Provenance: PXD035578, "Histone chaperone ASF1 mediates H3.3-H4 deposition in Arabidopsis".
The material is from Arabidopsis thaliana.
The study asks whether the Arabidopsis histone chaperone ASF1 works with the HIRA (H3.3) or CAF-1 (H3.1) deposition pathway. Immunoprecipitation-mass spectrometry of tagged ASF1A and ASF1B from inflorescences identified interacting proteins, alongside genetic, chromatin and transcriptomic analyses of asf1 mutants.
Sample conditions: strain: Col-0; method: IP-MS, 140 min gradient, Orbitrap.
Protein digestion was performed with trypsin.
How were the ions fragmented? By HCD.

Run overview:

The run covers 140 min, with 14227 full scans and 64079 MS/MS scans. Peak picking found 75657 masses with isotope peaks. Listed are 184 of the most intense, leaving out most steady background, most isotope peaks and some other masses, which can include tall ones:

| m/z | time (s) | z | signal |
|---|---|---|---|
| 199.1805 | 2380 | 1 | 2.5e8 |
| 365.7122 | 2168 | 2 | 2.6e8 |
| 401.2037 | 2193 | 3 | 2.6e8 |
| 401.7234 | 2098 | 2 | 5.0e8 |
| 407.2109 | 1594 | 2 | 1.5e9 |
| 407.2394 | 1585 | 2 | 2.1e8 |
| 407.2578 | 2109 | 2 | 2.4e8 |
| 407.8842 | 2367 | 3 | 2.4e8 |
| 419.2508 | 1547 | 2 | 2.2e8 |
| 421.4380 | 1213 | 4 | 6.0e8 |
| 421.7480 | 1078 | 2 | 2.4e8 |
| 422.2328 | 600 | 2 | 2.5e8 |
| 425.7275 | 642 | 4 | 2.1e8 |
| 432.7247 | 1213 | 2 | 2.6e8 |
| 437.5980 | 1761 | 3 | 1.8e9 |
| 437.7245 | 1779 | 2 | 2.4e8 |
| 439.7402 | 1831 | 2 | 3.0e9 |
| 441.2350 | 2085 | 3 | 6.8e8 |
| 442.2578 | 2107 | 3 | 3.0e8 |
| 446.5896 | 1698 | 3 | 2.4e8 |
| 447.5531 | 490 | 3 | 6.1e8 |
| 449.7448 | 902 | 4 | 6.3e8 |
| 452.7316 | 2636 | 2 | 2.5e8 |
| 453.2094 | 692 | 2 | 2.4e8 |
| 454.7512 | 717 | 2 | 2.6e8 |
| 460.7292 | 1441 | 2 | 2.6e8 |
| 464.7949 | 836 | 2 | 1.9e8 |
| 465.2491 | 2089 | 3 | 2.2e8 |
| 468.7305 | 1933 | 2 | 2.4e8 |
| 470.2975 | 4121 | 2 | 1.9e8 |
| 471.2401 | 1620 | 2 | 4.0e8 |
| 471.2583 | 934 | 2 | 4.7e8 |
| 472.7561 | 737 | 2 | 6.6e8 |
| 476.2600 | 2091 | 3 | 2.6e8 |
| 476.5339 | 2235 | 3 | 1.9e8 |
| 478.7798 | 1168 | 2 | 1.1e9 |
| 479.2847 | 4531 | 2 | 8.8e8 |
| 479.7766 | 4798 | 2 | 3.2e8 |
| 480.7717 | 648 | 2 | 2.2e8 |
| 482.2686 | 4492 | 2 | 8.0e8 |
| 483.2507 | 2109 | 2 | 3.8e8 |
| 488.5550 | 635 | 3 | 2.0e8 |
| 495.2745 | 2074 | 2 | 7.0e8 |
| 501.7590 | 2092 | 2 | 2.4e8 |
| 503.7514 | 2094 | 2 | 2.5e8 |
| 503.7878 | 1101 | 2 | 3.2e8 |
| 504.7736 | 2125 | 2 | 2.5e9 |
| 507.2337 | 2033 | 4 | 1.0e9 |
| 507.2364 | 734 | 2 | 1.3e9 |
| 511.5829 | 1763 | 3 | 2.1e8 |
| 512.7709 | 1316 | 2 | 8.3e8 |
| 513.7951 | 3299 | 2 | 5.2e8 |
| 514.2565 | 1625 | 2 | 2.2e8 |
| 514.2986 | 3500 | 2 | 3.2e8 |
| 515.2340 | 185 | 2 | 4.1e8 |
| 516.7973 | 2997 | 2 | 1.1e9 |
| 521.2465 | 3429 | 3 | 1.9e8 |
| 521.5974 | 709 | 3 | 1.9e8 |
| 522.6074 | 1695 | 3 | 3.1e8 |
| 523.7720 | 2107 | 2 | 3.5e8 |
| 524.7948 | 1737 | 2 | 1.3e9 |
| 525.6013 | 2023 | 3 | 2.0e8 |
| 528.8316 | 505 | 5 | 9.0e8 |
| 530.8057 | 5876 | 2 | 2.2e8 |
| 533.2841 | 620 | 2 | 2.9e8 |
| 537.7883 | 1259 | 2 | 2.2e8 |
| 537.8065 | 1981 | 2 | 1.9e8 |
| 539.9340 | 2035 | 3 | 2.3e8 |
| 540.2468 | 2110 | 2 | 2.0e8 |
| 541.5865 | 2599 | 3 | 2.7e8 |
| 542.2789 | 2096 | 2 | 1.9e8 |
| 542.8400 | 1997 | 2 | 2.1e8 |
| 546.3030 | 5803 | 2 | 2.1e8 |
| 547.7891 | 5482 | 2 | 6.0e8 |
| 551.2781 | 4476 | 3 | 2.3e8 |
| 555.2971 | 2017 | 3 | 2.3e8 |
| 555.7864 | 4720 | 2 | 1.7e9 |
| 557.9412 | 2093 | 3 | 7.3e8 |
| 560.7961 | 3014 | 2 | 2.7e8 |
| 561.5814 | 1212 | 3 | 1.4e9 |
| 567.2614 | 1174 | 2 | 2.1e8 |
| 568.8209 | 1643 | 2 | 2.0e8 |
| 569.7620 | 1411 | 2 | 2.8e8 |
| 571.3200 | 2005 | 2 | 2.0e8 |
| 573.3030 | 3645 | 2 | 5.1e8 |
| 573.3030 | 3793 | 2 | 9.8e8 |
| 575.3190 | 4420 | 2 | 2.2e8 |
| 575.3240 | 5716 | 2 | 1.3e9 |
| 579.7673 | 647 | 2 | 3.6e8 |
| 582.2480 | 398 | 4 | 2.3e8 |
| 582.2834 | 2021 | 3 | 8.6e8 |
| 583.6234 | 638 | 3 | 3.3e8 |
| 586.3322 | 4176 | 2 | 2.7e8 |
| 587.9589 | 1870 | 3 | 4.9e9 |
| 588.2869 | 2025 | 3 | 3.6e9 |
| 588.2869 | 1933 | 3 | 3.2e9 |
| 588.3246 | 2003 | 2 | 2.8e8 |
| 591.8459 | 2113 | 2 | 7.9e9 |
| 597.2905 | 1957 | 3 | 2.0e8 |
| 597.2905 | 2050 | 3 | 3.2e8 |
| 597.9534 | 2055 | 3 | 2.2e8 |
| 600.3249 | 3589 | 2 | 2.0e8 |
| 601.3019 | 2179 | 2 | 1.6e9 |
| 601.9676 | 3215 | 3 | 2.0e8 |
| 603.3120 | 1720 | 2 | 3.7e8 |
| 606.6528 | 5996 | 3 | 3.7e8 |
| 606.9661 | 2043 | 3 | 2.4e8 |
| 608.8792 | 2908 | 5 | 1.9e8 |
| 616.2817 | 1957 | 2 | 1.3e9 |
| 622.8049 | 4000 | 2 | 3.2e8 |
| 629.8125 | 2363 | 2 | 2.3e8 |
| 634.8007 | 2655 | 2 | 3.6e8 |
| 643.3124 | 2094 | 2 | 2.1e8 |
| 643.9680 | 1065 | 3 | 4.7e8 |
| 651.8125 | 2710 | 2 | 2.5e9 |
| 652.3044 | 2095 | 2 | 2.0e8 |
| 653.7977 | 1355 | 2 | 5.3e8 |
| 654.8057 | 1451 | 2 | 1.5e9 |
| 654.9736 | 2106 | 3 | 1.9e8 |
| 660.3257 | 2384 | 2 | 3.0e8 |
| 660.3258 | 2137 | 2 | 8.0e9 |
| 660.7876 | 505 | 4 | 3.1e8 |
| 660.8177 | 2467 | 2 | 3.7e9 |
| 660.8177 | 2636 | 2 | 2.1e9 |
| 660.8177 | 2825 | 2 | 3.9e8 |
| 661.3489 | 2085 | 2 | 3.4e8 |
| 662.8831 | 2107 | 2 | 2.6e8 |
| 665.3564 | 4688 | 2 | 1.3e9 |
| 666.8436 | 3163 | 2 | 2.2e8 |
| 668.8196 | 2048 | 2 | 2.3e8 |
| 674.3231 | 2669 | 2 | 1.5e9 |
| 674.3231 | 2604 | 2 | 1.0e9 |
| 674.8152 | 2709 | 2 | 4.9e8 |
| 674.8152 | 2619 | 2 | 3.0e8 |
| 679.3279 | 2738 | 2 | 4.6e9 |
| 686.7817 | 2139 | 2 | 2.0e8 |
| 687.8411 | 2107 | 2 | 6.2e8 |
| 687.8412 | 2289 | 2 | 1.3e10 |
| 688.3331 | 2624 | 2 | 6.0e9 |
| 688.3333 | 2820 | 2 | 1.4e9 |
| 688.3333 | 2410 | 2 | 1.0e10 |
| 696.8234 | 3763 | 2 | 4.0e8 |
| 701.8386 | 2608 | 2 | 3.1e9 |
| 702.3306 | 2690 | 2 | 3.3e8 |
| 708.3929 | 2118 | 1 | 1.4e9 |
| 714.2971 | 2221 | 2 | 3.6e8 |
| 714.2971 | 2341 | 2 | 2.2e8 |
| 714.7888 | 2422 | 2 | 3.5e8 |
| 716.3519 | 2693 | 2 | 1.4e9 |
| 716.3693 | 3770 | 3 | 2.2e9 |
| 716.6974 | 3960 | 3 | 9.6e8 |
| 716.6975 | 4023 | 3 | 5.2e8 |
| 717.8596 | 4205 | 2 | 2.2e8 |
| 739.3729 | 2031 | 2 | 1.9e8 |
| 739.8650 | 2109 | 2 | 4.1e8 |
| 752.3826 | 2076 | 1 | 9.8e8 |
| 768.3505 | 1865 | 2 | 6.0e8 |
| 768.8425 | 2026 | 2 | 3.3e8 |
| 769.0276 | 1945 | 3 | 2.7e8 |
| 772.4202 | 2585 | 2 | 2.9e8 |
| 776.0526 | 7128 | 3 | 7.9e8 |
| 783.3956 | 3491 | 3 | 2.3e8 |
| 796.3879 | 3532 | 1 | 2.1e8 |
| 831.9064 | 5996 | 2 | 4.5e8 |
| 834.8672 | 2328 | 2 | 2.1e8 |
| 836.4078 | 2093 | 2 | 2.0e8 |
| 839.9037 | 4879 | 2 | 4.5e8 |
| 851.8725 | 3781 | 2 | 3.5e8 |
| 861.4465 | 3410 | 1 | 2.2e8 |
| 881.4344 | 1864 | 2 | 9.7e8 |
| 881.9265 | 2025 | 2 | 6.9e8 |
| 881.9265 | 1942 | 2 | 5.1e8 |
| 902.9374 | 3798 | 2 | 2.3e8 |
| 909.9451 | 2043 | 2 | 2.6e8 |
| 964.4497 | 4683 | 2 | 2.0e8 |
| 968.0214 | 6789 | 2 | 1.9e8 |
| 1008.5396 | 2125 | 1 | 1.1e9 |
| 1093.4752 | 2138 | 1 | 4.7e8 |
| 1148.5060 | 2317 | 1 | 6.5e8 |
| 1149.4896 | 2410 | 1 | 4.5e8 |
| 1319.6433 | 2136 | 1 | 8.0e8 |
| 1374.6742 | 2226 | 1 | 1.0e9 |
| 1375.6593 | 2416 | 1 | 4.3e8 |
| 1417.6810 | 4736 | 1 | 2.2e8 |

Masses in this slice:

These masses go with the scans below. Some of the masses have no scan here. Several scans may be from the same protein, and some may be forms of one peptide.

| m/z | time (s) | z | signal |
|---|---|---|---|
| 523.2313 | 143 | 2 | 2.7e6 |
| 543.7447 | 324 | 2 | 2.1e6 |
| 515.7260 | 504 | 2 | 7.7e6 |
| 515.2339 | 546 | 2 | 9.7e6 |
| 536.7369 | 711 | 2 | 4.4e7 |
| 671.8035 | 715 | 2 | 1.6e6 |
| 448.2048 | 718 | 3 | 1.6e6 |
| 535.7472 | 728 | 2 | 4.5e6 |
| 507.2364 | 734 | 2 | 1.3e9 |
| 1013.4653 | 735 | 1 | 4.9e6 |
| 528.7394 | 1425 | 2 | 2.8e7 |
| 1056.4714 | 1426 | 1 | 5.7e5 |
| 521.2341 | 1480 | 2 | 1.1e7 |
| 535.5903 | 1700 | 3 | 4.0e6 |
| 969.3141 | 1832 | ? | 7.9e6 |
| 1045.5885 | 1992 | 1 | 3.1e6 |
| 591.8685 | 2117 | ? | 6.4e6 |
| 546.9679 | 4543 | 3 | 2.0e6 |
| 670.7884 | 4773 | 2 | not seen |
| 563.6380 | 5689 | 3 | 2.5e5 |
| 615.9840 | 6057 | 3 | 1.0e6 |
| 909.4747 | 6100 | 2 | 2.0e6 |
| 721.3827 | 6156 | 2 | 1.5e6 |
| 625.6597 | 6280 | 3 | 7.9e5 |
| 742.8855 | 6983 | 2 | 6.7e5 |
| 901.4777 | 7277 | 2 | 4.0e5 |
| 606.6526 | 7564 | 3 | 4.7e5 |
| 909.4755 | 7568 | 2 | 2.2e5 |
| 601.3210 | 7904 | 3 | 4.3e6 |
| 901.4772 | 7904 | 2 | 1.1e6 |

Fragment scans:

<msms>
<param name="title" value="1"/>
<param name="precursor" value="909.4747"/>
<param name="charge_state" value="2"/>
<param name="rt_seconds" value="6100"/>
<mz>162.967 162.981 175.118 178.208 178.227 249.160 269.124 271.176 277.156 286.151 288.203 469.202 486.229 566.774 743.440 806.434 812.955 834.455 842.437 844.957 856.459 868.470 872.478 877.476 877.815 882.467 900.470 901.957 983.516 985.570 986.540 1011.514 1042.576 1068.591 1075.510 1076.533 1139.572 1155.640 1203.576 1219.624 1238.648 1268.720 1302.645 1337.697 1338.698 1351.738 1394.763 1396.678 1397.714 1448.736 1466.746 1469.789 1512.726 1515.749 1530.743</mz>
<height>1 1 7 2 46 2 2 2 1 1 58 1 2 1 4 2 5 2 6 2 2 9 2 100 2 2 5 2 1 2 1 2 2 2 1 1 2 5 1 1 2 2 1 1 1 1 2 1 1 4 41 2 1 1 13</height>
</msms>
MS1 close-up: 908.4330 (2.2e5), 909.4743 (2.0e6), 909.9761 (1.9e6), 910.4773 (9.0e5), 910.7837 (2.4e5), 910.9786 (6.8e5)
Identified fragments:
y1: 175.118
y2: 288.203
y7: 743.440
y8: 872.478
y9: 985.570
y11: 1219.624
y15^2: 844.957
b2: 286.151
b4: 486.229
b9: 1075.510
b10^2: 566.774
b11: 1203.576
b12: 1302.645
b14: 1530.743
y2-NH3: 271.176
y11-CH4SO: 1155.640
y12-CH4SO: 1268.720
y14-NH3: 1515.749
y15-CH4SO^2: 812.955
b2-NH3: 269.124
b4-NH3: 469.202
b8-CH4SO: 882.467
b9-CH4SO: 1011.514
b11-CH4SO: 1139.572
b13-H2O: 1397.714
b14-CH4SO: 1466.746
b14-H2O: 1512.726
prec-CH4SO^2: 877.476
prec-H2O^2: 900.470
Best match: ERAEISM[Oxidation]LEGAVLDIR
ID confidence: firm, 99%
Source protein: Glutathione S-transferase class-mu 26 kDa isozyme (P08515, Schistosoma japonicum)

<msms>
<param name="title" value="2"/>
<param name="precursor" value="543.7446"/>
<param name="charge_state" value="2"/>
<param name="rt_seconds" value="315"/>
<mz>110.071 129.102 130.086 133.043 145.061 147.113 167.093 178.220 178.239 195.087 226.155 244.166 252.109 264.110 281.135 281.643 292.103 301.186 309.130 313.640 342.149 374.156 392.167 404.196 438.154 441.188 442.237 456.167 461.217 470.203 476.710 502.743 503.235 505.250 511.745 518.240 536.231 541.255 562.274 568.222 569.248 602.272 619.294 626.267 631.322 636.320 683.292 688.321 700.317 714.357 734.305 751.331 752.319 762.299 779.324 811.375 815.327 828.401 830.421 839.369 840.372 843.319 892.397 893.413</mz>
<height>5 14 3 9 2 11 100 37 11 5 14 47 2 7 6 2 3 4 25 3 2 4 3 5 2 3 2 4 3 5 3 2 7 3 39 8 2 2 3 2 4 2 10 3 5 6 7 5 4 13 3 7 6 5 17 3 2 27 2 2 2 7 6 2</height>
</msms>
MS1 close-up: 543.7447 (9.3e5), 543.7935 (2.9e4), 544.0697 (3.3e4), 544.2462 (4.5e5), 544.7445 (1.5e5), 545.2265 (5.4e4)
Identified fragments:
y1: 147.113
y2: 244.166
y3: 404.196
y4: 461.217
y5: 518.240
y6: 631.322
y8: 892.397
b1: 195.087
b2: 309.130
b3: 456.167
b4: 569.248
b5: 626.267
b5^2: 313.640
b6: 683.292
b6^2: 342.149
b7: 843.319
y1-H2O: 129.102
y1-NH3: 130.086
y2-H2O: 226.155
y7-CH4SO: 714.357
y8-CH4SO: 828.401
b2-NH3: 292.103
b3-CH4SO: 392.167
b3-H2O: 438.154
b4-CH4SO: 505.250
b5-CH4SO: 562.274
b6-CH4SO: 619.294
b7-CH4SO: 779.324
a1: 167.093
a2: 281.135
a4: 541.255
a7: 815.327
prec-CH4SO^2: 511.745
imm. H: 110.071
imm. C(cam): 133.043
Best match: [Carbamidomethyl]-HNM[Oxidation]LGGC[Carbamidomethyl]PK
ID confidence: tentative, 60%
Close rivals: H[Carbamidomethyl]NM[Oxidation]LGGC[Carbamidomethyl]PK - speculative, 30%
The site of the modification is ambiguous.
Source protein: Glutathione S-transferase class-mu 26 kDa isozyme (P08515, Schistosoma japonicum)

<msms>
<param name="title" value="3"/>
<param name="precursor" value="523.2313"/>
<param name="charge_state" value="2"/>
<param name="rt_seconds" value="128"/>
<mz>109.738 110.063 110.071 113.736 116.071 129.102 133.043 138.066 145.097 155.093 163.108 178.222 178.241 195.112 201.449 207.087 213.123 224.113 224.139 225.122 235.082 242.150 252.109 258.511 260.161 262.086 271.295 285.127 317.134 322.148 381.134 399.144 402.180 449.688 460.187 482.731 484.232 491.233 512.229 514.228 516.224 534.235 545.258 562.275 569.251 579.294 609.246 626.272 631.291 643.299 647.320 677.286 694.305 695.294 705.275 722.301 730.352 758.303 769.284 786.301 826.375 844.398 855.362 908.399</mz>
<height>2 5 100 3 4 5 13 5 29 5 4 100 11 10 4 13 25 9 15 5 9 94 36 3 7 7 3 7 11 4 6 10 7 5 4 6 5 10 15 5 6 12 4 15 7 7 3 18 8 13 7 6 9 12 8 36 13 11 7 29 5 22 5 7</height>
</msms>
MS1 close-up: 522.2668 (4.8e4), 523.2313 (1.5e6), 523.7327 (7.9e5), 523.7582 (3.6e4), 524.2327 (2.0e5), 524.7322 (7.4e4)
Identified fragments:
y2: 260.161
y5: 534.235
y6: 647.320
y8: 908.399
b2: 252.109
b3: 399.144
b4: 512.229
b5: 569.251
b5^2: 285.127
b6: 626.272
b7: 786.301
y1-H2O: 129.102
y2-H2O: 242.150
y3-H2O: 402.180
y4-NH3: 460.187
y7-CH4SO: 730.352
y8-CH4SO: 844.398
b2-NH3: 235.082
b3-H2O: 381.134
b6-CH4SO: 562.275
b6-NH3: 609.246
b7-CH4SO: 722.301
b7-NH3: 769.284
a2: 224.113
a4: 484.232
a7: 758.303
prec-CH4SO^2: 491.233
prec-H2O^2: 514.228
imm. H: 110.071
imm. C(cam): 133.043
Best match: HNM[Oxidation]LGGC[Carbamidomethyl]P[Oxidation]K
ID confidence: fair, 70%
Source protein: Glutathione S-transferase class-mu 26 kDa isozyme (P08515, Schistosoma japonicum), if the peptide is right

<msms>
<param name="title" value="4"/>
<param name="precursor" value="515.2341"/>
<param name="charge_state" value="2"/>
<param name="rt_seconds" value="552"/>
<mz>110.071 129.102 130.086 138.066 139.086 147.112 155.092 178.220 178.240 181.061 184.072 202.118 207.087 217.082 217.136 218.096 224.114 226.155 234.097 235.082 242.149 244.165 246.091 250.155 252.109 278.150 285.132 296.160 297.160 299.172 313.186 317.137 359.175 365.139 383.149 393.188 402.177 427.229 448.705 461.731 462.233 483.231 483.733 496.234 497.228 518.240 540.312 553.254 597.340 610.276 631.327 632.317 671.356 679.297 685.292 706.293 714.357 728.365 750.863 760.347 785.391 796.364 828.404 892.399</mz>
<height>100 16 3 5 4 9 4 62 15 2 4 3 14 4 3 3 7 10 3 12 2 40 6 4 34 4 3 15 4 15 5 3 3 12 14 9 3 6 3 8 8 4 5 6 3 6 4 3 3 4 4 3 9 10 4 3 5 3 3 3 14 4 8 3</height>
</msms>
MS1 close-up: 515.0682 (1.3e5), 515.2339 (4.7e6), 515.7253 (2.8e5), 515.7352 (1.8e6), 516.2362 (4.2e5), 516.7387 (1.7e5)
Identified fragments:
y1: 147.112
y2: 244.165
y5: 518.240
y6: 631.327
y8: 892.399
b2: 252.109
b5^2: 285.132
y1-H2O: 129.102
y1-NH3: 130.086
y2-H2O: 226.155
y7-CH4SO: 714.357
y8-CH4SO: 828.404
b2-H2O: 234.097
b2-NH3: 235.082
a2: 224.114
imm. H: 110.071
Best match: HNM[Oxidation]LGGC[Carbamidomethyl]PK
ID confidence: firm, 99%
Source protein: Glutathione S-transferase class-mu 26 kDa isozyme (P08515, Schistosoma japonicum)

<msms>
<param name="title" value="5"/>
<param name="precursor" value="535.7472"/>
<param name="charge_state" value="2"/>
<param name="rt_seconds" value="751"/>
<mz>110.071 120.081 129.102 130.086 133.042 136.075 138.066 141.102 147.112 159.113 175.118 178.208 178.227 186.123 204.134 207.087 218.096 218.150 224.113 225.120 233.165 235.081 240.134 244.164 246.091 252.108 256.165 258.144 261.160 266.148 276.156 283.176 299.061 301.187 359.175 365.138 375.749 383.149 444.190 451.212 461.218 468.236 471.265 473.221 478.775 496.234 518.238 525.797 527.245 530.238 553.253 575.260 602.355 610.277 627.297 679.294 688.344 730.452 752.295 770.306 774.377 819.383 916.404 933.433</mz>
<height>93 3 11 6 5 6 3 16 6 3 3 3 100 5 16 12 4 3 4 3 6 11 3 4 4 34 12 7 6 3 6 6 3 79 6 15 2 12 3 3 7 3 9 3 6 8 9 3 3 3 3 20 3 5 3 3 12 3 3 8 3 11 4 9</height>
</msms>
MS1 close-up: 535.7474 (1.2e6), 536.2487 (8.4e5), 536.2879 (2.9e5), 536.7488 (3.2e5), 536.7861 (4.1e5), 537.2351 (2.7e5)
Identified fragments: nothing assigned
Best match: unassigned

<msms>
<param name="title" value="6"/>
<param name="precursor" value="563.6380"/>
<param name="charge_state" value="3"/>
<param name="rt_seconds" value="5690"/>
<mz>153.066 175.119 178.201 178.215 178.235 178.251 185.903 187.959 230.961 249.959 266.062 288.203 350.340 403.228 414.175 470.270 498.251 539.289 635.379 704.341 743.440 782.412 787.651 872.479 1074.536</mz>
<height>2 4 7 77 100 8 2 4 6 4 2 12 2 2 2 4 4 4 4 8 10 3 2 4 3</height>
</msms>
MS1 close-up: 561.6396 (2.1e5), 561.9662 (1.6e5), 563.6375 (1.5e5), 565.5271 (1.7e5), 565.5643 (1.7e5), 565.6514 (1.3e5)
Compared with scan 1, the neutral mass is about 129.04 Da lighter. The peaks in common include scan 1's y1, y2, y7 and y8. Moved by the same mass: that scan's b11 to 1074.536 (b10 here).
Identified fragments:
y1: 175.119
y2: 288.203
y3: 403.228
y7: 743.440
y8: 872.479
b4: 470.270
b6: 704.341
b10: 1074.536
b5-H2O: 539.289
Best match: RAEISM[Oxidation]LEGAVLDIR
ID confidence: firm, 99%
Source protein: Glutathione S-transferase class-mu 26 kDa isozyme (P08515, Schistosoma japonicum)

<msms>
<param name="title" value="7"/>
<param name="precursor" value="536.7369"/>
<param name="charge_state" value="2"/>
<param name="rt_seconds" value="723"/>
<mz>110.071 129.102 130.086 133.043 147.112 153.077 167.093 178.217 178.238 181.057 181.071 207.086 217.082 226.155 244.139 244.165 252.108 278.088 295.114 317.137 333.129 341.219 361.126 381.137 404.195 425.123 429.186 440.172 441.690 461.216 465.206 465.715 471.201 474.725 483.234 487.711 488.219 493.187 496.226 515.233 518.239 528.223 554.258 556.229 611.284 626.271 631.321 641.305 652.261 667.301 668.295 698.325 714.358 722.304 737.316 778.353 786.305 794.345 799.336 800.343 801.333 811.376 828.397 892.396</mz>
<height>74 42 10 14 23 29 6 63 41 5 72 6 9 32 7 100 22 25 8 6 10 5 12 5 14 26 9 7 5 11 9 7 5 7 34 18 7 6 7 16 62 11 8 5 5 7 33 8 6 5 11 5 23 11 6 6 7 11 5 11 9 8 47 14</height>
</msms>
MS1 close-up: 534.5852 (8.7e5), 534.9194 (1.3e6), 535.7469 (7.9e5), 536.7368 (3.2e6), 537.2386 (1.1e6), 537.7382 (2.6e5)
Against scan 4, this peptide measures about 43.01 Da heavier. The peaks in common include that scan's y1, y2, y5, y6 and y8. Shifted by that mass: that scan's b2 to 295.114.
Identified fragments:
y1: 147.112
y2: 244.165
y3: 404.195
y4: 461.216
y5: 518.239
y6: 631.321
y7: 778.353
y8: 892.396
b1: 181.071
b2: 295.114
y1-H2O: 129.102
y1-NH3: 130.086
y2-H2O: 226.155
y7-CH4SO: 714.358
y8-CH4SO: 828.397
b2-NH3: 278.088
b3-NH3: 425.123
a1: 153.077
prec-NH3^2: 528.223
imm. H: 110.071
imm. C(cam): 133.043
Best match: [Carbamyl]-HNM[Oxidation]LGGC[Carbamidomethyl]PK
ID confidence: good, 90%
Source protein: Glutathione S-transferase class-mu 26 kDa isozyme (P08515, Schistosoma japonicum)

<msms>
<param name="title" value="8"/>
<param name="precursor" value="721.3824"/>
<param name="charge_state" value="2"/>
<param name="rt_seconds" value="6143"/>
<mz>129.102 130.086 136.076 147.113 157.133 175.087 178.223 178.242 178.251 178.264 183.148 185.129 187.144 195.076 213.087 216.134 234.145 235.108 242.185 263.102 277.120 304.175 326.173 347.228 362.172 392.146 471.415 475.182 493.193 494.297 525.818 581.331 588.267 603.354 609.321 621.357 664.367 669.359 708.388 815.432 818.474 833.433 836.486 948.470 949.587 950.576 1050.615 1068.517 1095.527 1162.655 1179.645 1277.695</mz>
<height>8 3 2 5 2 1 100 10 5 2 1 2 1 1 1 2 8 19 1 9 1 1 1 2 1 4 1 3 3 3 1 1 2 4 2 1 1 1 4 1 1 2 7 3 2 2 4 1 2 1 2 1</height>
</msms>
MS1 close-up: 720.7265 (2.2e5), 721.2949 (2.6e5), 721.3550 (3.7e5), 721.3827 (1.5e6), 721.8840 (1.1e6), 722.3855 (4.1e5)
Identified fragments:
y1: 147.113
y2: 234.145
y3: 347.228
y4: 494.297
y5: 609.321
y6: 708.388
y7: 836.486
y8: 949.587
y9: 1050.615
y9^2: 525.818
y10: 1179.645
b2: 263.102
b3: 392.146
b4: 493.193
b7: 833.433
b8: 948.470
b9: 1095.527
y1-H2O: 129.102
y1-NH3: 130.086
y2-H2O: 216.134
y7-H2O: 818.474
y10-NH3: 1162.655
y10-H2O^2: 581.331
b4-H2O: 475.182
b5-H2O: 588.267
b7-H2O: 815.432
a2: 235.108
VDF internal: 362.172
Best match: DFETLKVDFLSK
ID confidence: firm, 99%
Source protein: Glutathione S-transferase class-mu 26 kDa isozyme (P08515, Schistosoma japonicum)

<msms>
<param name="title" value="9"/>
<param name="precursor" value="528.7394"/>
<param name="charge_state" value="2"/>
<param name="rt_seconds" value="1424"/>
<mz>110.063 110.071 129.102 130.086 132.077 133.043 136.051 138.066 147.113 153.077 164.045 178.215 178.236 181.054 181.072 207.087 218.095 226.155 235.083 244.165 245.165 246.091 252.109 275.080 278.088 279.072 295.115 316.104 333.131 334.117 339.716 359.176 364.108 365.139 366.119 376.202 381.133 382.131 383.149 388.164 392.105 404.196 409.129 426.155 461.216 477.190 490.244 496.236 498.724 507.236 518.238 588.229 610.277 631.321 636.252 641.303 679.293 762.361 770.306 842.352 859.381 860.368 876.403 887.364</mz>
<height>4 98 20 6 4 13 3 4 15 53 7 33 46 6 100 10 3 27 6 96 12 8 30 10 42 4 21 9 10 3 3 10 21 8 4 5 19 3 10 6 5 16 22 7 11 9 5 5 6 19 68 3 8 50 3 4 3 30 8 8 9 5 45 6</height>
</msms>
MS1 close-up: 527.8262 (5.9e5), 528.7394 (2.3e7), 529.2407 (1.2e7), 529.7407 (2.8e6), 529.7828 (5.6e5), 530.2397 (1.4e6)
Compared with scan 7, this peptide measures about 15.99 Da lighter. Recurring here: scan 7's b1, b2, y1, y2, y3, y4, y5 and y6. Shifted by that mass: that scan's y7 to 762.361, y8 to 876.403.
Identified fragments:
y1: 147.113
y2: 244.165
y3: 404.196
y4: 461.216
y5: 518.238
y6: 631.321
y7: 762.361
y8: 876.403
b1: 181.072
b2: 295.115
b3: 426.155
y1-H2O: 129.102
y1-NH3: 130.086
y2-H2O: 226.155
y8-NH3: 859.381
b2-NH3: 278.088
b3-NH3: 409.129
b6-NH3: 636.252
a1: 153.077
NM-CO internal: 218.095
NM internal: 246.091
GGC[Carbamidomethyl] internal: 275.080
NML internal: 359.176
LGGC[Carbamidomethyl] internal: 388.164
imm. H: 110.071
imm. C(cam): 133.043
Best match: [Carbamyl]-HNMLGGC[Carbamidomethyl]PK
ID confidence: good, 90%
Source protein: Glutathione S-transferase class-mu 26 kDa isozyme (P08515, Schistosoma japonicum)

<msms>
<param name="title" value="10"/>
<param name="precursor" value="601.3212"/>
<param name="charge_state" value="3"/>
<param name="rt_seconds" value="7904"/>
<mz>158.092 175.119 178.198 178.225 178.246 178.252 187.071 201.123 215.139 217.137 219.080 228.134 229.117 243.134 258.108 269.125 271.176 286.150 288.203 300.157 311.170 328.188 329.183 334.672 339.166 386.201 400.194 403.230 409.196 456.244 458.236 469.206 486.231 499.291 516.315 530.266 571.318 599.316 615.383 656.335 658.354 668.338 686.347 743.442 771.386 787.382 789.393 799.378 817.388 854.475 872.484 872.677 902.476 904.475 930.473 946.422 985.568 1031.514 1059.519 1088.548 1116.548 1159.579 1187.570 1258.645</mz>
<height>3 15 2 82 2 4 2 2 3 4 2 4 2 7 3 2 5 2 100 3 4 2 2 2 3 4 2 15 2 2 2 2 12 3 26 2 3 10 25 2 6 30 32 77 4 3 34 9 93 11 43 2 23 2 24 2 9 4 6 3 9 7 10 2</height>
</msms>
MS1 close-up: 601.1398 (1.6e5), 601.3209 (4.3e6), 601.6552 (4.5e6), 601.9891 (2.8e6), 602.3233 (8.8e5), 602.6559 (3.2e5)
Against scan 1, this peptide measures about 15.99 Da lighter. Shared peaks include scan 1's b2, b4, y1, y2, y7, y8 and y9. Moved by the same mass: that scan's b9 to 1059.519, b11 to 1187.570.
Identified fragments:
y1: 175.119
y2: 288.203
y3: 403.230
y4: 516.315
y5: 615.383
y7: 743.442
y8: 872.484
y9: 985.568
b2: 286.150
b4: 486.231
b5: 599.316
b6: 686.347
b7: 817.388
b7^2: 409.196
b8: 930.473
b9: 1059.519
b9^2: 530.266
b11: 1187.570
y1-NH3: 158.092
y2-NH3: 271.176
y3-NH3: 386.201
y4-NH3: 499.291
y8-H2O: 854.475
b2-NH3: 269.125
b4-NH3: 469.206
b6-H2O: 668.338
b6-H2O^2: 334.672
b7-H2O: 799.378
b7-H2O^2: 400.194
a4: 458.236
a5: 571.318
a6: 658.354
a7: 789.393
a8: 902.476
a9: 1031.514
a11: 1159.579
EG internal: 187.071
IS internal: 201.123
EI-CO internal: 215.139
SM internal: 219.080
GAV internal: 228.134
LD internal: 229.117
EI internal: 243.134
EGA internal: 258.108
LEG internal: 300.157
VLD internal: 328.188
Best match: ERAEISMLEGAVLDIR
ID confidence: firm, 99%
Source protein: Glutathione S-transferase class-mu 26 kDa isozyme (P08515, Schistosoma japonicum)

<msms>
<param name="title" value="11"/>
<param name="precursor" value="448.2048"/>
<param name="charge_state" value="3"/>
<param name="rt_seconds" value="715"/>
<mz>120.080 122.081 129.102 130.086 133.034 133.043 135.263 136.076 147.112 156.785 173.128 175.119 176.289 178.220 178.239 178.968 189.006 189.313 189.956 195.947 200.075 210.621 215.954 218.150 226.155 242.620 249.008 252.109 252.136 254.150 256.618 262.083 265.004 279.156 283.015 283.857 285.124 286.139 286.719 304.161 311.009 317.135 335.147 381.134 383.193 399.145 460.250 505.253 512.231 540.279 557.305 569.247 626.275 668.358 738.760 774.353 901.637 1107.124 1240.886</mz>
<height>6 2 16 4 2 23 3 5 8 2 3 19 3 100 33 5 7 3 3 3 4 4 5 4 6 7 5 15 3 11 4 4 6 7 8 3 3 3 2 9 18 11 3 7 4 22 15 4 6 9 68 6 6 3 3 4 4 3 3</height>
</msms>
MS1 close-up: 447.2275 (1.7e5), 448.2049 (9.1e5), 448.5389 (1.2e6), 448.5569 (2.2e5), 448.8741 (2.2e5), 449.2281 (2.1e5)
Compared with scan 4, this peptide measures about 313.14 Da heavier. Shared peaks include scan 4's b2 and b5^2. Shifted by that mass: scan 4's y1 to 460.250 (y3 here), y2 to 557.305 (y4 here).
Identified fragments:
y1: 175.119
y2: 304.161
y3: 460.250
y4: 557.305
y4^2: 279.156
y6: 774.353
b2: 252.109
b3: 399.145
b3^2: 200.075
b4: 512.231
b4^2: 256.618
b5: 569.247
b5^2: 285.124
b6: 626.275
y4-NH3: 540.279
b3-CH4SO: 335.147
b3-H2O: 381.134
b5-CH4SO: 505.253
PK[Formyl]E internal: 383.193
imm. C(cam): 133.043
Best match: HNM[Oxidation]LGGC[Carbamidomethyl]PK[Formyl]ER
ID confidence: good, 90%
Source protein: Glutathione S-transferase class-mu 26 kDa isozyme (P08515, Schistosoma japonicum)

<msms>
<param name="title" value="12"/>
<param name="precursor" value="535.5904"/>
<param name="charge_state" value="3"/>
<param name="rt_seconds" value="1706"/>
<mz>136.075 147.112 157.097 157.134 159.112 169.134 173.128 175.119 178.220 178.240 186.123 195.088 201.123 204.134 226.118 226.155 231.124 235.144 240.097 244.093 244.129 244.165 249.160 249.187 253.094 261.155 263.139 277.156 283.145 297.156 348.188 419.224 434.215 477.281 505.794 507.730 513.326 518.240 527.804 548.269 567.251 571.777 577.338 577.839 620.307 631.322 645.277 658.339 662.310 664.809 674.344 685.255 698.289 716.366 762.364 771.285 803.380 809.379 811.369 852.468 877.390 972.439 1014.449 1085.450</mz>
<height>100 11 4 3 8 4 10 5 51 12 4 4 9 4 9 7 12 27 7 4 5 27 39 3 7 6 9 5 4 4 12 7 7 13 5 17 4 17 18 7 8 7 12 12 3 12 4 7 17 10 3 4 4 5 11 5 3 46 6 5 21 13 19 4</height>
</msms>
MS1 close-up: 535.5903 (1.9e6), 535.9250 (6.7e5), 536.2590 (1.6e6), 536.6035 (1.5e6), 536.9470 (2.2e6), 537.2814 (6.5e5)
Against scan 9, this peptide measures about 548.29 Da heavier. Shared peaks include that scan's y1, y2, y5, y6 and y7.
Identified fragments:
y1: 147.112
y2: 244.165
y5: 518.240
y6: 631.322
y7: 762.364
y8: 877.390
y9: 1014.449
y9^2: 507.730
y10^2: 571.777
y12^2: 664.809
b2: 277.156
b3: 348.188
y2-H2O: 226.155
a2: 249.160
DK internal: 244.129
HN[Deamidated] internal: 253.094
imm. Y: 136.075
Best match: YIADKHN[Deamidated]MLGGC[Carbamidomethyl]PK
ID confidence: firm, 99%
Source protein: Glutathione S-transferase class-mu 26 kDa isozyme (P08515, Schistosoma japonicum)

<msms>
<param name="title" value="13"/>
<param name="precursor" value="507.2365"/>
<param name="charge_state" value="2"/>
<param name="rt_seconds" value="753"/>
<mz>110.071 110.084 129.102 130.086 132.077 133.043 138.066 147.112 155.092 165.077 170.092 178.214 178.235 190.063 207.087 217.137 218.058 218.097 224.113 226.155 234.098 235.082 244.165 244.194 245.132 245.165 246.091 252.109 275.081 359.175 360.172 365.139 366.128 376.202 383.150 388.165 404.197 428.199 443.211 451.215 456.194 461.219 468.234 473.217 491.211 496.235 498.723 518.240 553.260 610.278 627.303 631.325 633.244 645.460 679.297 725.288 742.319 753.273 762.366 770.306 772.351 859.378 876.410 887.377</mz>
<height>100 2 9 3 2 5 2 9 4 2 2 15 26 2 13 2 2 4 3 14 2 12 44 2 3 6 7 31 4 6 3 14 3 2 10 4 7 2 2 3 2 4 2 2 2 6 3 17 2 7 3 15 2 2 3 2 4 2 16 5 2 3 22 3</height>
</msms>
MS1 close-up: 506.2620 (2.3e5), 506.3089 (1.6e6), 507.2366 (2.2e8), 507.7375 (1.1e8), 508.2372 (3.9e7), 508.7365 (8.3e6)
Compared with scan 4, this peptide measures about 16.00 Da lighter. Shared peaks include that scan's b2, y1, y2, y5 and y6. Moved by the same mass: that scan's y8 to 876.410.
Identified fragments:
y1: 147.112
y2: 244.165
y3: 404.197
y4: 461.219
y5: 518.240
y6: 631.325
y7: 762.366
y8: 876.410
b2: 252.109
b3: 383.150
b4: 496.235
b5: 553.260
b6: 610.278
b7: 770.306
y1-H2O: 129.102
y1-NH3: 130.086
y2-H2O: 226.155
y4-H2O: 443.211
y8-NH3: 859.378
b2-H2O: 234.098
b2-NH3: 235.082
b3-H2O: 365.139
a2: 224.113
prec-NH3^2: 498.723
GC[Carbamidomethyl]-CO internal: 190.063
ML-CO internal: 217.137
GC[Carbamidomethyl] internal: 218.058
NM-CO internal: 218.097
ML internal: 245.132
NM internal: 246.091
GGC[Carbamidomethyl] internal: 275.081
NML internal: 359.175
LGGC[Carbamidomethyl] internal: 388.165
imm. H: 110.071
imm. C(cam): 133.043
Best match: HNMLGGC[Carbamidomethyl]PK
ID confidence: firm, 99%
Source protein: Glutathione S-transferase class-mu 26 kDa isozyme (P08515, Schistosoma japonicum)

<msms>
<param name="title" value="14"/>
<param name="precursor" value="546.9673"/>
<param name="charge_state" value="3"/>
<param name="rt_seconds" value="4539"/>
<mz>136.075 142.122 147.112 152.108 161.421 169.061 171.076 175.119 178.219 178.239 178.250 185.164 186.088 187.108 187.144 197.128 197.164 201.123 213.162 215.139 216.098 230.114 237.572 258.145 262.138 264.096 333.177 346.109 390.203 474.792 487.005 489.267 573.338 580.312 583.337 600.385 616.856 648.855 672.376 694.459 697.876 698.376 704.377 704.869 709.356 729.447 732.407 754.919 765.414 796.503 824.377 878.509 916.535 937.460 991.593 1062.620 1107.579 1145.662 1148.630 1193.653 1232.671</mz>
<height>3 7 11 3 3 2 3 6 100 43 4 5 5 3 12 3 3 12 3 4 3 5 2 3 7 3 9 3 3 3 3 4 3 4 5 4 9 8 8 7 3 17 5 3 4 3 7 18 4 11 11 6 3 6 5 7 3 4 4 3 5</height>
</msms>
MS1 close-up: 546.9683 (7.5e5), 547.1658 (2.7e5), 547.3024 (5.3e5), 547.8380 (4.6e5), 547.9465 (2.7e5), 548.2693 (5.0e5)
Identified fragments:
y1: 147.112
y2: 262.138
y3: 333.177
y6: 765.414
y7: 878.509
y8: 991.593
y9: 1062.620
y11^2: 648.855
b2: 215.139
b10: 1193.653
y10-CH4SO: 1145.662
y11-CH4SO^2: 616.856
y12-NH3^2: 704.377
b2-H2O: 197.128
a2: 187.144
imm. Y: 136.075
Best match: LTQSM[Oxidation]AIIRYIADK
ID confidence: firm, 99%
Source protein: Glutathione S-transferase class-mu 26 kDa isozyme (P08515, Schistosoma japonicum)

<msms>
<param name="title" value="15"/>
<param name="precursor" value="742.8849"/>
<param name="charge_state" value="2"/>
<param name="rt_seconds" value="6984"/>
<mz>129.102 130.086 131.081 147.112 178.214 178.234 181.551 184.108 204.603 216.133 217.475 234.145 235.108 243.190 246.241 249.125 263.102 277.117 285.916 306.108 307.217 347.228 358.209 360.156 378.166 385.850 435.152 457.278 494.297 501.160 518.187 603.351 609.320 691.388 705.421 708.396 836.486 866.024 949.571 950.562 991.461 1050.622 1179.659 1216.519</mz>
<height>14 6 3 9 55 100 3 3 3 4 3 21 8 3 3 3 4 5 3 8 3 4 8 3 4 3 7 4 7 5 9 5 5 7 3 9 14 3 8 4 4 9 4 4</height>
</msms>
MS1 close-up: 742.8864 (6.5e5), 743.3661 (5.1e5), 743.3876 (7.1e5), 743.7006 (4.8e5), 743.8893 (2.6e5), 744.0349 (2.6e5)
Compared with scan 8, the neutral mass is about 43.01 Da heavier. Shared peaks include scan 8's y3, y4, y5, y6, y7, y8, y9 and y10. Shifted by that mass: scan 8's b2 to 306.108, b3 to 435.152, b8 to 991.461.
Identified fragments:
y1: 147.112
y2: 234.145
y3: 347.228
y4: 494.297
y5: 609.320
y6: 708.396
y7: 836.486
y8: 949.571
y9: 1050.622
y10: 1179.659
b2: 306.108
b3: 435.152
b8: 991.461
y1-H2O: 129.102
y1-NH3: 130.086
y2-H2O: 216.133
b4-H2O: 518.187
FET-H2O internal: 360.156
FET internal: 378.166
Best match: [Carbamyl]-DFETLKVDFLSK
ID confidence: good, 85%
Source protein: Glutathione S-transferase class-mu 26 kDa isozyme (P08515, Schistosoma japonicum)

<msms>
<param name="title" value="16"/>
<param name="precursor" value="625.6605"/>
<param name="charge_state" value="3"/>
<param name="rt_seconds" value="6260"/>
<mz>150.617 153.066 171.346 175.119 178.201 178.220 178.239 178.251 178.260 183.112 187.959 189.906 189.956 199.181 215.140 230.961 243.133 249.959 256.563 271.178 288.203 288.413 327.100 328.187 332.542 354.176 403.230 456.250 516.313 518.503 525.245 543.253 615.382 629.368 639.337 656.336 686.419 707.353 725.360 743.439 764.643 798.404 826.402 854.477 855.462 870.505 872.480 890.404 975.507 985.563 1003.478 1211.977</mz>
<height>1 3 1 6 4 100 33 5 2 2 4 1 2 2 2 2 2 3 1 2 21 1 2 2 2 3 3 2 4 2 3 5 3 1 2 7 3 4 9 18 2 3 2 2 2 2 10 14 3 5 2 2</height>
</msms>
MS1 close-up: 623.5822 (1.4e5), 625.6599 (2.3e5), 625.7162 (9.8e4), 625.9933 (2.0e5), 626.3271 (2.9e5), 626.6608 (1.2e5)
Compared with scan 1, the neutral mass is about 57.02 Da heavier. Shared peaks include scan 1's y1, y2, y7, y8 and y9. Shifted by that mass: that scan's b4 to 543.253.
Identified fragments:
y1: 175.119
y2: 288.203
y3: 403.230
y4: 516.313
y5: 615.382
y6: 686.419
y7: 743.439
y8: 872.480
y9: 985.563
b4: 543.253
b5: 656.336
b7: 890.404
b8: 1003.478
y2-NH3: 271.178
y8-H2O: 854.477
y8-NH3: 855.462
b4-H2O: 525.245
b6-H2O: 725.360
b7-CH4SO: 826.402
VLD internal: 328.187
Best match: [Carbamidomethyl]-ERAEISM[Oxidation]LEGAVLDIR
ID confidence: fair, 65%
Source protein: Glutathione S-transferase class-mu 26 kDa isozyme (P08515, Schistosoma japonicum), if the peptide is right

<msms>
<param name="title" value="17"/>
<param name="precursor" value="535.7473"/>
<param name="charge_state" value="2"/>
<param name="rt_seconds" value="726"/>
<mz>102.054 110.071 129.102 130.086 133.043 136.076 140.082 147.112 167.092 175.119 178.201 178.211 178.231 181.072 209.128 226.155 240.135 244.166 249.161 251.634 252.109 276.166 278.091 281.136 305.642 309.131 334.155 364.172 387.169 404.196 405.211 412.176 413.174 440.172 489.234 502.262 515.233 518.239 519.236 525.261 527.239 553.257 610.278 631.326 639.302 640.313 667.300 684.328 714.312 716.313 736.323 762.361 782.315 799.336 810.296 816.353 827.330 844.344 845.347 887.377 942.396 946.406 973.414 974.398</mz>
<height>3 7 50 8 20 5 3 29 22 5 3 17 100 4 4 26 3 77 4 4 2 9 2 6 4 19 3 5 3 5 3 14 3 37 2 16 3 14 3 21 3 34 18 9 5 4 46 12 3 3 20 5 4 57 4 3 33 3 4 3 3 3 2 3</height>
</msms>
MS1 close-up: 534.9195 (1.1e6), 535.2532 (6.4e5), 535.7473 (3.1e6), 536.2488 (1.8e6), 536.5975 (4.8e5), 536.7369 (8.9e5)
Against scan 13, this peptide measures about 57.02 Da heavier. Shared peaks include that scan's y1, y2, y3, y5, y6 and y7. Moved by the same mass: scan 13's b2 to 309.131, b3 to 440.172, b4 to 553.257, b5 to 610.278, b6 to 667.300.
Identified fragments:
y1: 147.112
y2: 244.166
y3: 404.196
y5: 518.239
y6: 631.326
y7: 762.361
b2: 309.131
b3: 440.172
b4: 553.257
b5: 610.278
b5^2: 305.642
b6: 667.300
b6^2: 334.155
b7: 827.330
y1-H2O: 129.102
y1-NH3: 130.086
y2-H2O: 226.155
y3-NH3: 387.169
b7-NH3: 810.296
a1: 167.092
a2: 281.136
a3: 412.176
a4: 525.261
a6: 639.302
a7: 799.336
prec-NH3^2: 527.239
imm. H: 110.071
imm. C(cam): 133.043
Best match: [Carbamidomethyl]-HNMLGGC[Carbamidomethyl]PK
ID confidence: fair, 70%
Source protein: Glutathione S-transferase class-mu 26 kDa isozyme (P08515, Schistosoma japonicum), if the peptide is right

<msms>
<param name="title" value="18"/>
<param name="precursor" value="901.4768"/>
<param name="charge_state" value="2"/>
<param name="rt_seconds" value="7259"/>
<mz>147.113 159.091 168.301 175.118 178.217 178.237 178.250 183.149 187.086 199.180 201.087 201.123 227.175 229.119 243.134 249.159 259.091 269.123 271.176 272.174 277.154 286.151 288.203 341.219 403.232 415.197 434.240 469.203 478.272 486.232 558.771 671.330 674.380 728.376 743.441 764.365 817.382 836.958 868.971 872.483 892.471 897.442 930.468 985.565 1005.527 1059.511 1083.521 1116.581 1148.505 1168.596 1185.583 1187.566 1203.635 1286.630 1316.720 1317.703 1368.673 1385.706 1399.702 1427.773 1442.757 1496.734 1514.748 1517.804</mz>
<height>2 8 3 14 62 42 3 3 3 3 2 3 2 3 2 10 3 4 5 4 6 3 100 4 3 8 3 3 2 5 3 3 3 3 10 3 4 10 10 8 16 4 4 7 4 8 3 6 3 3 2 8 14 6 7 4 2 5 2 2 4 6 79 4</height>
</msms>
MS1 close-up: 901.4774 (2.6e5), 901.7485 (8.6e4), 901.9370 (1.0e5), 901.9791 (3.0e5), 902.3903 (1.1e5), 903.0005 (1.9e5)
Same neutral mass as scan 10, in a different charge state, but 11 min earlier. The peaks in common include scan 10's b9, b11, y1, y2, y3, y7, y8 and y9.
Identified fragments:
y1: 175.118
y2: 288.203
y3: 403.232
y7: 743.441
y8: 872.483
y9: 985.565
y11: 1203.635
y12: 1316.720
y15^2: 836.958
b2: 286.151
b4: 486.232
b7: 817.382
b8: 930.468
b9: 1059.511
b10^2: 558.771
b11: 1187.566
b12: 1286.630
b13: 1399.702
b14: 1514.748
y2-NH3: 271.176
y13-H2O: 1427.773
b2-NH3: 269.123
b4-NH3: 469.203
b14-H2O: 1496.734
prec-H2O^2: 892.471
AE internal: 201.087
IS internal: 201.123
LD internal: 229.119
EI internal: 243.134
GAVL internal: 341.219
Best match: ERAEISMLEGAVLDIR
ID confidence: firm, 99%
Source protein: Glutathione S-transferase class-mu 26 kDa isozyme (P08515, Schistosoma japonicum)

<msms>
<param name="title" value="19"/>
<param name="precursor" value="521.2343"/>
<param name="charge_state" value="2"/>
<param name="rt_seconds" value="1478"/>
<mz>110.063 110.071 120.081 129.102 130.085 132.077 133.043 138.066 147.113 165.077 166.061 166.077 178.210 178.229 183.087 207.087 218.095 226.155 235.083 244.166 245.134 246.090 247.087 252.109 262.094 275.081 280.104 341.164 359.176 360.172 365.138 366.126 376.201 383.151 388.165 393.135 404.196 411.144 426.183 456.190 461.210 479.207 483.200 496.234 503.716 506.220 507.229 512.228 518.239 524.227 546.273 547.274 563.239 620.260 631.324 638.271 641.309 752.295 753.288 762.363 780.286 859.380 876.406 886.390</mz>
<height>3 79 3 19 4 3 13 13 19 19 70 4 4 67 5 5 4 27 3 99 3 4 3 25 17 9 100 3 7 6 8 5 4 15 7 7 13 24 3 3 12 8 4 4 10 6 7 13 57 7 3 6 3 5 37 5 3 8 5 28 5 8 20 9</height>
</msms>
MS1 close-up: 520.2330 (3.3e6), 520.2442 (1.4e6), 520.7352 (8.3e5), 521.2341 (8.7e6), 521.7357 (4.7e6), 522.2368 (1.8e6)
Against scan 13, this peptide measures about 28.00 Da heavier. Shared peaks include that scan's y1, y2, y3, y5, y6, y7 and y8. Shifted by that mass: that scan's b2 to 280.104, b3 to 411.144, b4 to 524.227, b6 to 638.271.
Identified fragments:
y1: 147.113
y2: 244.166
y3: 404.196
y5: 518.239
y6: 631.324
y7: 762.363
y8: 876.406
b1: 166.061
b2: 280.104
b3: 411.144
b4: 524.227
b6: 638.271
y1-H2O: 129.102
y1-NH3: 130.085
y2-H2O: 226.155
y8-NH3: 859.380
b2-H2O: 262.094
b3-H2O: 393.135
b4-H2O: 506.220
b5-H2O: 563.239
b6-H2O: 620.260
b7-H2O: 780.286
a1: 138.066
a2: 252.109
a3: 383.151
a4: 496.234
prec-H2O^2: 512.228
NM-CO internal: 218.095
ML internal: 245.134
NM internal: 246.090
GGC[Carbamidomethyl] internal: 275.081
NML internal: 359.176
LGGC[Carbamidomethyl] internal: 388.165
imm. H: 110.071
imm. C(cam): 133.043
Best match: [Formyl]-HNMLGGC[Carbamidomethyl]PK
ID confidence: good, 90%
Source protein: Glutathione S-transferase class-mu 26 kDa isozyme (P08515, Schistosoma japonicum)

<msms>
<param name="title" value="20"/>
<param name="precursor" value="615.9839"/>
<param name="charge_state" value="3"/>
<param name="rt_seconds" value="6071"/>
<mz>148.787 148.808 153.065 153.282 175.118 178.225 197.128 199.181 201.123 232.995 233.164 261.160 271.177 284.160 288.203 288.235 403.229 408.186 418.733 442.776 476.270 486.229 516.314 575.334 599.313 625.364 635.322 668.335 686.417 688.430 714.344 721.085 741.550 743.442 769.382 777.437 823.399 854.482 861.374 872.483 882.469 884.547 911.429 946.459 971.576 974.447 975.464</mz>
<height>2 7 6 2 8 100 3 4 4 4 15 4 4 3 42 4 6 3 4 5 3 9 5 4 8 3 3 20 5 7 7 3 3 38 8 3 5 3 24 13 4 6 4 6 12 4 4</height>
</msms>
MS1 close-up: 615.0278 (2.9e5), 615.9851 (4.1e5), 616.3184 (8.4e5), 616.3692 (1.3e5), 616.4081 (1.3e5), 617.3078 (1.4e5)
Compared with scan 1, this peptide measures about 28.00 Da heavier. The peaks in common include that scan's b4, y1, y2, y7 and y8.
Identified fragments:
y1: 175.118
y2: 288.203
y3: 403.229
y4: 516.314
y6: 686.417
y7: 743.442
y8: 872.483
b4: 486.229
b5: 599.313
b6: 714.344
b7: 861.374
y2-NH3: 271.177
Best match: ERAEIS[Formyl]M[Oxidation]LEGAVLDIR
ID confidence: good, 90%
Source protein: Glutathione S-transferase class-mu 26 kDa isozyme (P08515, Schistosoma japonicum)

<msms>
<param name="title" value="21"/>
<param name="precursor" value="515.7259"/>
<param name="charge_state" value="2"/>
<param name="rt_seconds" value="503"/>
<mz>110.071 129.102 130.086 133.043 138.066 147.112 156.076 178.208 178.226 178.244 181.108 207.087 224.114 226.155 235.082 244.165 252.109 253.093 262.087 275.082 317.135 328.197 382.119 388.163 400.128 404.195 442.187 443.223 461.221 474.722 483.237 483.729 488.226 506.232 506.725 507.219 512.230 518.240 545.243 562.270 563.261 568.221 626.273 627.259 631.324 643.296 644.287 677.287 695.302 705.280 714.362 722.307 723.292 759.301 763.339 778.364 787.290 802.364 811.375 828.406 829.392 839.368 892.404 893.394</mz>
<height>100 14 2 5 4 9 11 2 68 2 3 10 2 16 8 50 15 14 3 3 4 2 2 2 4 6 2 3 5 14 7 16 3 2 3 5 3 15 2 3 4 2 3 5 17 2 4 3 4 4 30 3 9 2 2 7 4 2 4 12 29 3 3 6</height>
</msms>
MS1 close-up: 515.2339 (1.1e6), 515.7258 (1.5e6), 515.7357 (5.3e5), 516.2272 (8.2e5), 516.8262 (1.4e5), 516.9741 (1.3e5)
Compared with scan 4, this peptide measures about 0.98 Da heavier. Shared peaks include scan 4's y1, y2, y5 and y6. Shifted by that mass: scan 4's b2 to 253.093, y8 to 893.394.
Identified fragments:
y1: 147.112
y2: 244.165
y3: 404.195
y4: 461.221
y5: 518.240
y6: 631.324
y7: 778.364
y8: 893.394
b2: 253.093
b3: 400.128
b6: 627.259
b7: 787.290
y1-H2O: 129.102
y1-NH3: 130.086
y2-H2O: 226.155
y7-CH4SO: 714.362
y8-CH4SO: 829.392
b2-H2O: 235.082
b3-H2O: 382.119
b6-CH4SO: 563.261
b7-CH4SO: 723.292
prec-CH4SO^2: 483.729
prec-H2O^2: 506.725
prec-NH3^2: 507.219
GGC[Carbamidomethyl] internal: 275.082
LGGC[Carbamidomethyl] internal: 388.163
imm. H: 110.071
imm. C(cam): 133.043
Best match: HN[Deamidated]M[Oxidation]LGGC[Carbamidomethyl]PK
ID confidence: firm, 99%
Source protein: Glutathione S-transferase class-mu 26 kDa isozyme (P08515, Schistosoma japonicum)

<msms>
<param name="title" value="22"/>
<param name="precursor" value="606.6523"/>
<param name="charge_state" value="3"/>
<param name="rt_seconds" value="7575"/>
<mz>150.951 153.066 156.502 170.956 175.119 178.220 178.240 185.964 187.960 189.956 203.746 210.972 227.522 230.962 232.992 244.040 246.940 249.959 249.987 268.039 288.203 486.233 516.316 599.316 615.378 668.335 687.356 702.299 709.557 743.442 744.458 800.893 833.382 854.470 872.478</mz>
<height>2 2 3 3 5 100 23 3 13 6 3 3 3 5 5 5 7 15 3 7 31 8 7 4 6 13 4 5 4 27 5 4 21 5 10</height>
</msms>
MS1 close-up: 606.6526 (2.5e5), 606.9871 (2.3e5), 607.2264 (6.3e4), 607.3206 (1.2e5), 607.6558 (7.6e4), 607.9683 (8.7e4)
Same neutral mass as scan 1, at another charge, but 25 min later. Recurring here: scan 1's b4, y1, y2, y7 and y8.
Identified fragments:
y1: 175.119
y2: 288.203
y4: 516.316
y5: 615.378
y7: 743.442
y8: 872.478
b4: 486.233
b5: 599.316
b7: 833.382
y8-H2O: 854.470
b6-H2O: 668.335
Best match: ERAEISM[Oxidation]LEGAVLDIR
ID confidence: firm, 99%
Source protein: Glutathione S-transferase class-mu 26 kDa isozyme (P08515, Schistosoma japonicum)

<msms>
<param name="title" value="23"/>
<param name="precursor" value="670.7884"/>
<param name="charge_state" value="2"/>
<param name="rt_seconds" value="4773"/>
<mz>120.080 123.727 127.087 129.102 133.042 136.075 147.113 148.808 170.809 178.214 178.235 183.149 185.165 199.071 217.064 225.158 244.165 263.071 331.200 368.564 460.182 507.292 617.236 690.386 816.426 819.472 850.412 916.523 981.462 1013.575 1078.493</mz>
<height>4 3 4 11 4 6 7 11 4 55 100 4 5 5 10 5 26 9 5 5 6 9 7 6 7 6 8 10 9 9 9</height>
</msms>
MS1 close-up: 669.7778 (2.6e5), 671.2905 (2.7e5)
Identified fragments:
y1: 147.113
y2: 244.165
y6: 690.386
y7: 850.412
y8: 981.462
y9: 1078.493
b2: 263.071
y1-H2O: 129.102
b2-CH4SO: 199.071
C[Carbamidomethyl]LDA internal: 460.182
imm. F: 120.080
imm. C(cam): 133.042
Best match: M[Oxidation]DPMC[Carbamidomethyl]LDAFPK
ID confidence: firm, 98%
Source protein: Glutathione S-transferase class-mu 26 kDa isozyme (P08515, Schistosoma japonicum)

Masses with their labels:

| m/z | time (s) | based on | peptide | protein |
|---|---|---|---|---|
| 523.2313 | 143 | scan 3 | HNM[Oxidation]LGGC[Carbamidomethyl]P[Oxidation]K (uncertain) | Glutathione S-transferase class-mu 26 kDa isozyme (P08515), if the peptide is right |
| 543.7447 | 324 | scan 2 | [Carbamidomethyl]-HNM[Oxidation]LGGC[Carbamidomethyl]PK (site uncertain) | Glutathione S-transferase class-mu 26 kDa isozyme (P08515) |
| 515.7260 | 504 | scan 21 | HN[Deamidated]M[Oxidation]LGGC[Carbamidomethyl]PK | Glutathione S-transferase class-mu 26 kDa isozyme (P08515) |
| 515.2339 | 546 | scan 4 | HNM[Oxidation]LGGC[Carbamidomethyl]PK | Glutathione S-transferase class-mu 26 kDa isozyme (P08515) |
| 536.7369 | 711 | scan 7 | [Carbamyl]-HNM[Oxidation]LGGC[Carbamidomethyl]PK | Glutathione S-transferase class-mu 26 kDa isozyme (P08515) |
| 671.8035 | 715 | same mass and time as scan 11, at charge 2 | HNM[Oxidation]LGGC[Carbamidomethyl]PK[Formyl]ER | Glutathione S-transferase class-mu 26 kDa isozyme (P08515) |
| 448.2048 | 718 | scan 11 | HNM[Oxidation]LGGC[Carbamidomethyl]PK[Formyl]ER | Glutathione S-transferase class-mu 26 kDa isozyme (P08515) |
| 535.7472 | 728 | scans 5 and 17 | [Carbamidomethyl]-HNMLGGC[Carbamidomethyl]PK (uncertain) | Glutathione S-transferase class-mu 26 kDa isozyme (P08515), if the peptide is right |
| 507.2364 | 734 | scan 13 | HNMLGGC[Carbamidomethyl]PK | Glutathione S-transferase class-mu 26 kDa isozyme (P08515) |
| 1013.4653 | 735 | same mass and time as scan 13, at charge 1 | HNMLGGC[Carbamidomethyl]PK | Glutathione S-transferase class-mu 26 kDa isozyme (P08515) |
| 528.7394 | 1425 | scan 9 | [Carbamyl]-HNMLGGC[Carbamidomethyl]PK | Glutathione S-transferase class-mu 26 kDa isozyme (P08515) |
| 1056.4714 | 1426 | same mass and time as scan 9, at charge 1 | [Carbamyl]-HNMLGGC[Carbamidomethyl]PK | Glutathione S-transferase class-mu 26 kDa isozyme (P08515) |
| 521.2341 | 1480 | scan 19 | [Formyl]-HNMLGGC[Carbamidomethyl]PK | Glutathione S-transferase class-mu 26 kDa isozyme (P08515) |
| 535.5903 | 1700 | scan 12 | YIADKHN[Deamidated]MLGGC[Carbamidomethyl]PK | Glutathione S-transferase class-mu 26 kDa isozyme (P08515) |
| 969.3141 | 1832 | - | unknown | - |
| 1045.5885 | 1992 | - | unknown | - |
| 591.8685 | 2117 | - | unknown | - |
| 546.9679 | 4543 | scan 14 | LTQSM[Oxidation]AIIRYIADK | Glutathione S-transferase class-mu 26 kDa isozyme (P08515) |
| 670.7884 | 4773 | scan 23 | M[Oxidation]DPMC[Carbamidomethyl]LDAFPK | Glutathione S-transferase class-mu 26 kDa isozyme (P08515) |
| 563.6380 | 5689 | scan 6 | RAEISM[Oxidation]LEGAVLDIR | Glutathione S-transferase class-mu 26 kDa isozyme (P08515) |
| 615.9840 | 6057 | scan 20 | ERAEIS[Formyl]M[Oxidation]LEGAVLDIR | Glutathione S-transferase class-mu 26 kDa isozyme (P08515) |
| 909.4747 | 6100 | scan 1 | ERAEISM[Oxidation]LEGAVLDIR | Glutathione S-transferase class-mu 26 kDa isozyme (P08515) |
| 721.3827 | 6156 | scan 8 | DFETLKVDFLSK | Glutathione S-transferase class-mu 26 kDa isozyme (P08515) |
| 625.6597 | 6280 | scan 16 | [Carbamidomethyl]-ERAEISM[Oxidation]LEGAVLDIR (uncertain) | Glutathione S-transferase class-mu 26 kDa isozyme (P08515), if the peptide is right |
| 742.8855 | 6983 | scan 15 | [Carbamyl]-DFETLKVDFLSK | Glutathione S-transferase class-mu 26 kDa isozyme (P08515) |
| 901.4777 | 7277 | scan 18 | ERAEISMLEGAVLDIR | Glutathione S-transferase class-mu 26 kDa isozyme (P08515) |
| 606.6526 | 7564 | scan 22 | ERAEISM[Oxidation]LEGAVLDIR | Glutathione S-transferase class-mu 26 kDa isozyme (P08515) |
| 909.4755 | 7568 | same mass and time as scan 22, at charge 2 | ERAEISM[Oxidation]LEGAVLDIR | Glutathione S-transferase class-mu 26 kDa isozyme (P08515) |
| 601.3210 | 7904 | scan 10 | ERAEISMLEGAVLDIR | Glutathione S-transferase class-mu 26 kDa isozyme (P08515) |
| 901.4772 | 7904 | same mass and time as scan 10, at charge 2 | ERAEISMLEGAVLDIR | Glutathione S-transferase class-mu 26 kDa isozyme (P08515) |

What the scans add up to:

- Scans 1, 2, 4, 6, 7, 8, 9, 10, 11, 12, 13, 14, 15, 18, 19, 20, 21, 22 and 23: 8 peptides of Glutathione S-transferase class-mu 26 kDa isozyme (P08515, Schistosoma japonicum). These scans cover residues 65-103, 114-125 and 165-175 of its 218 residues. Scans 3, 16 and 17 may belong here too.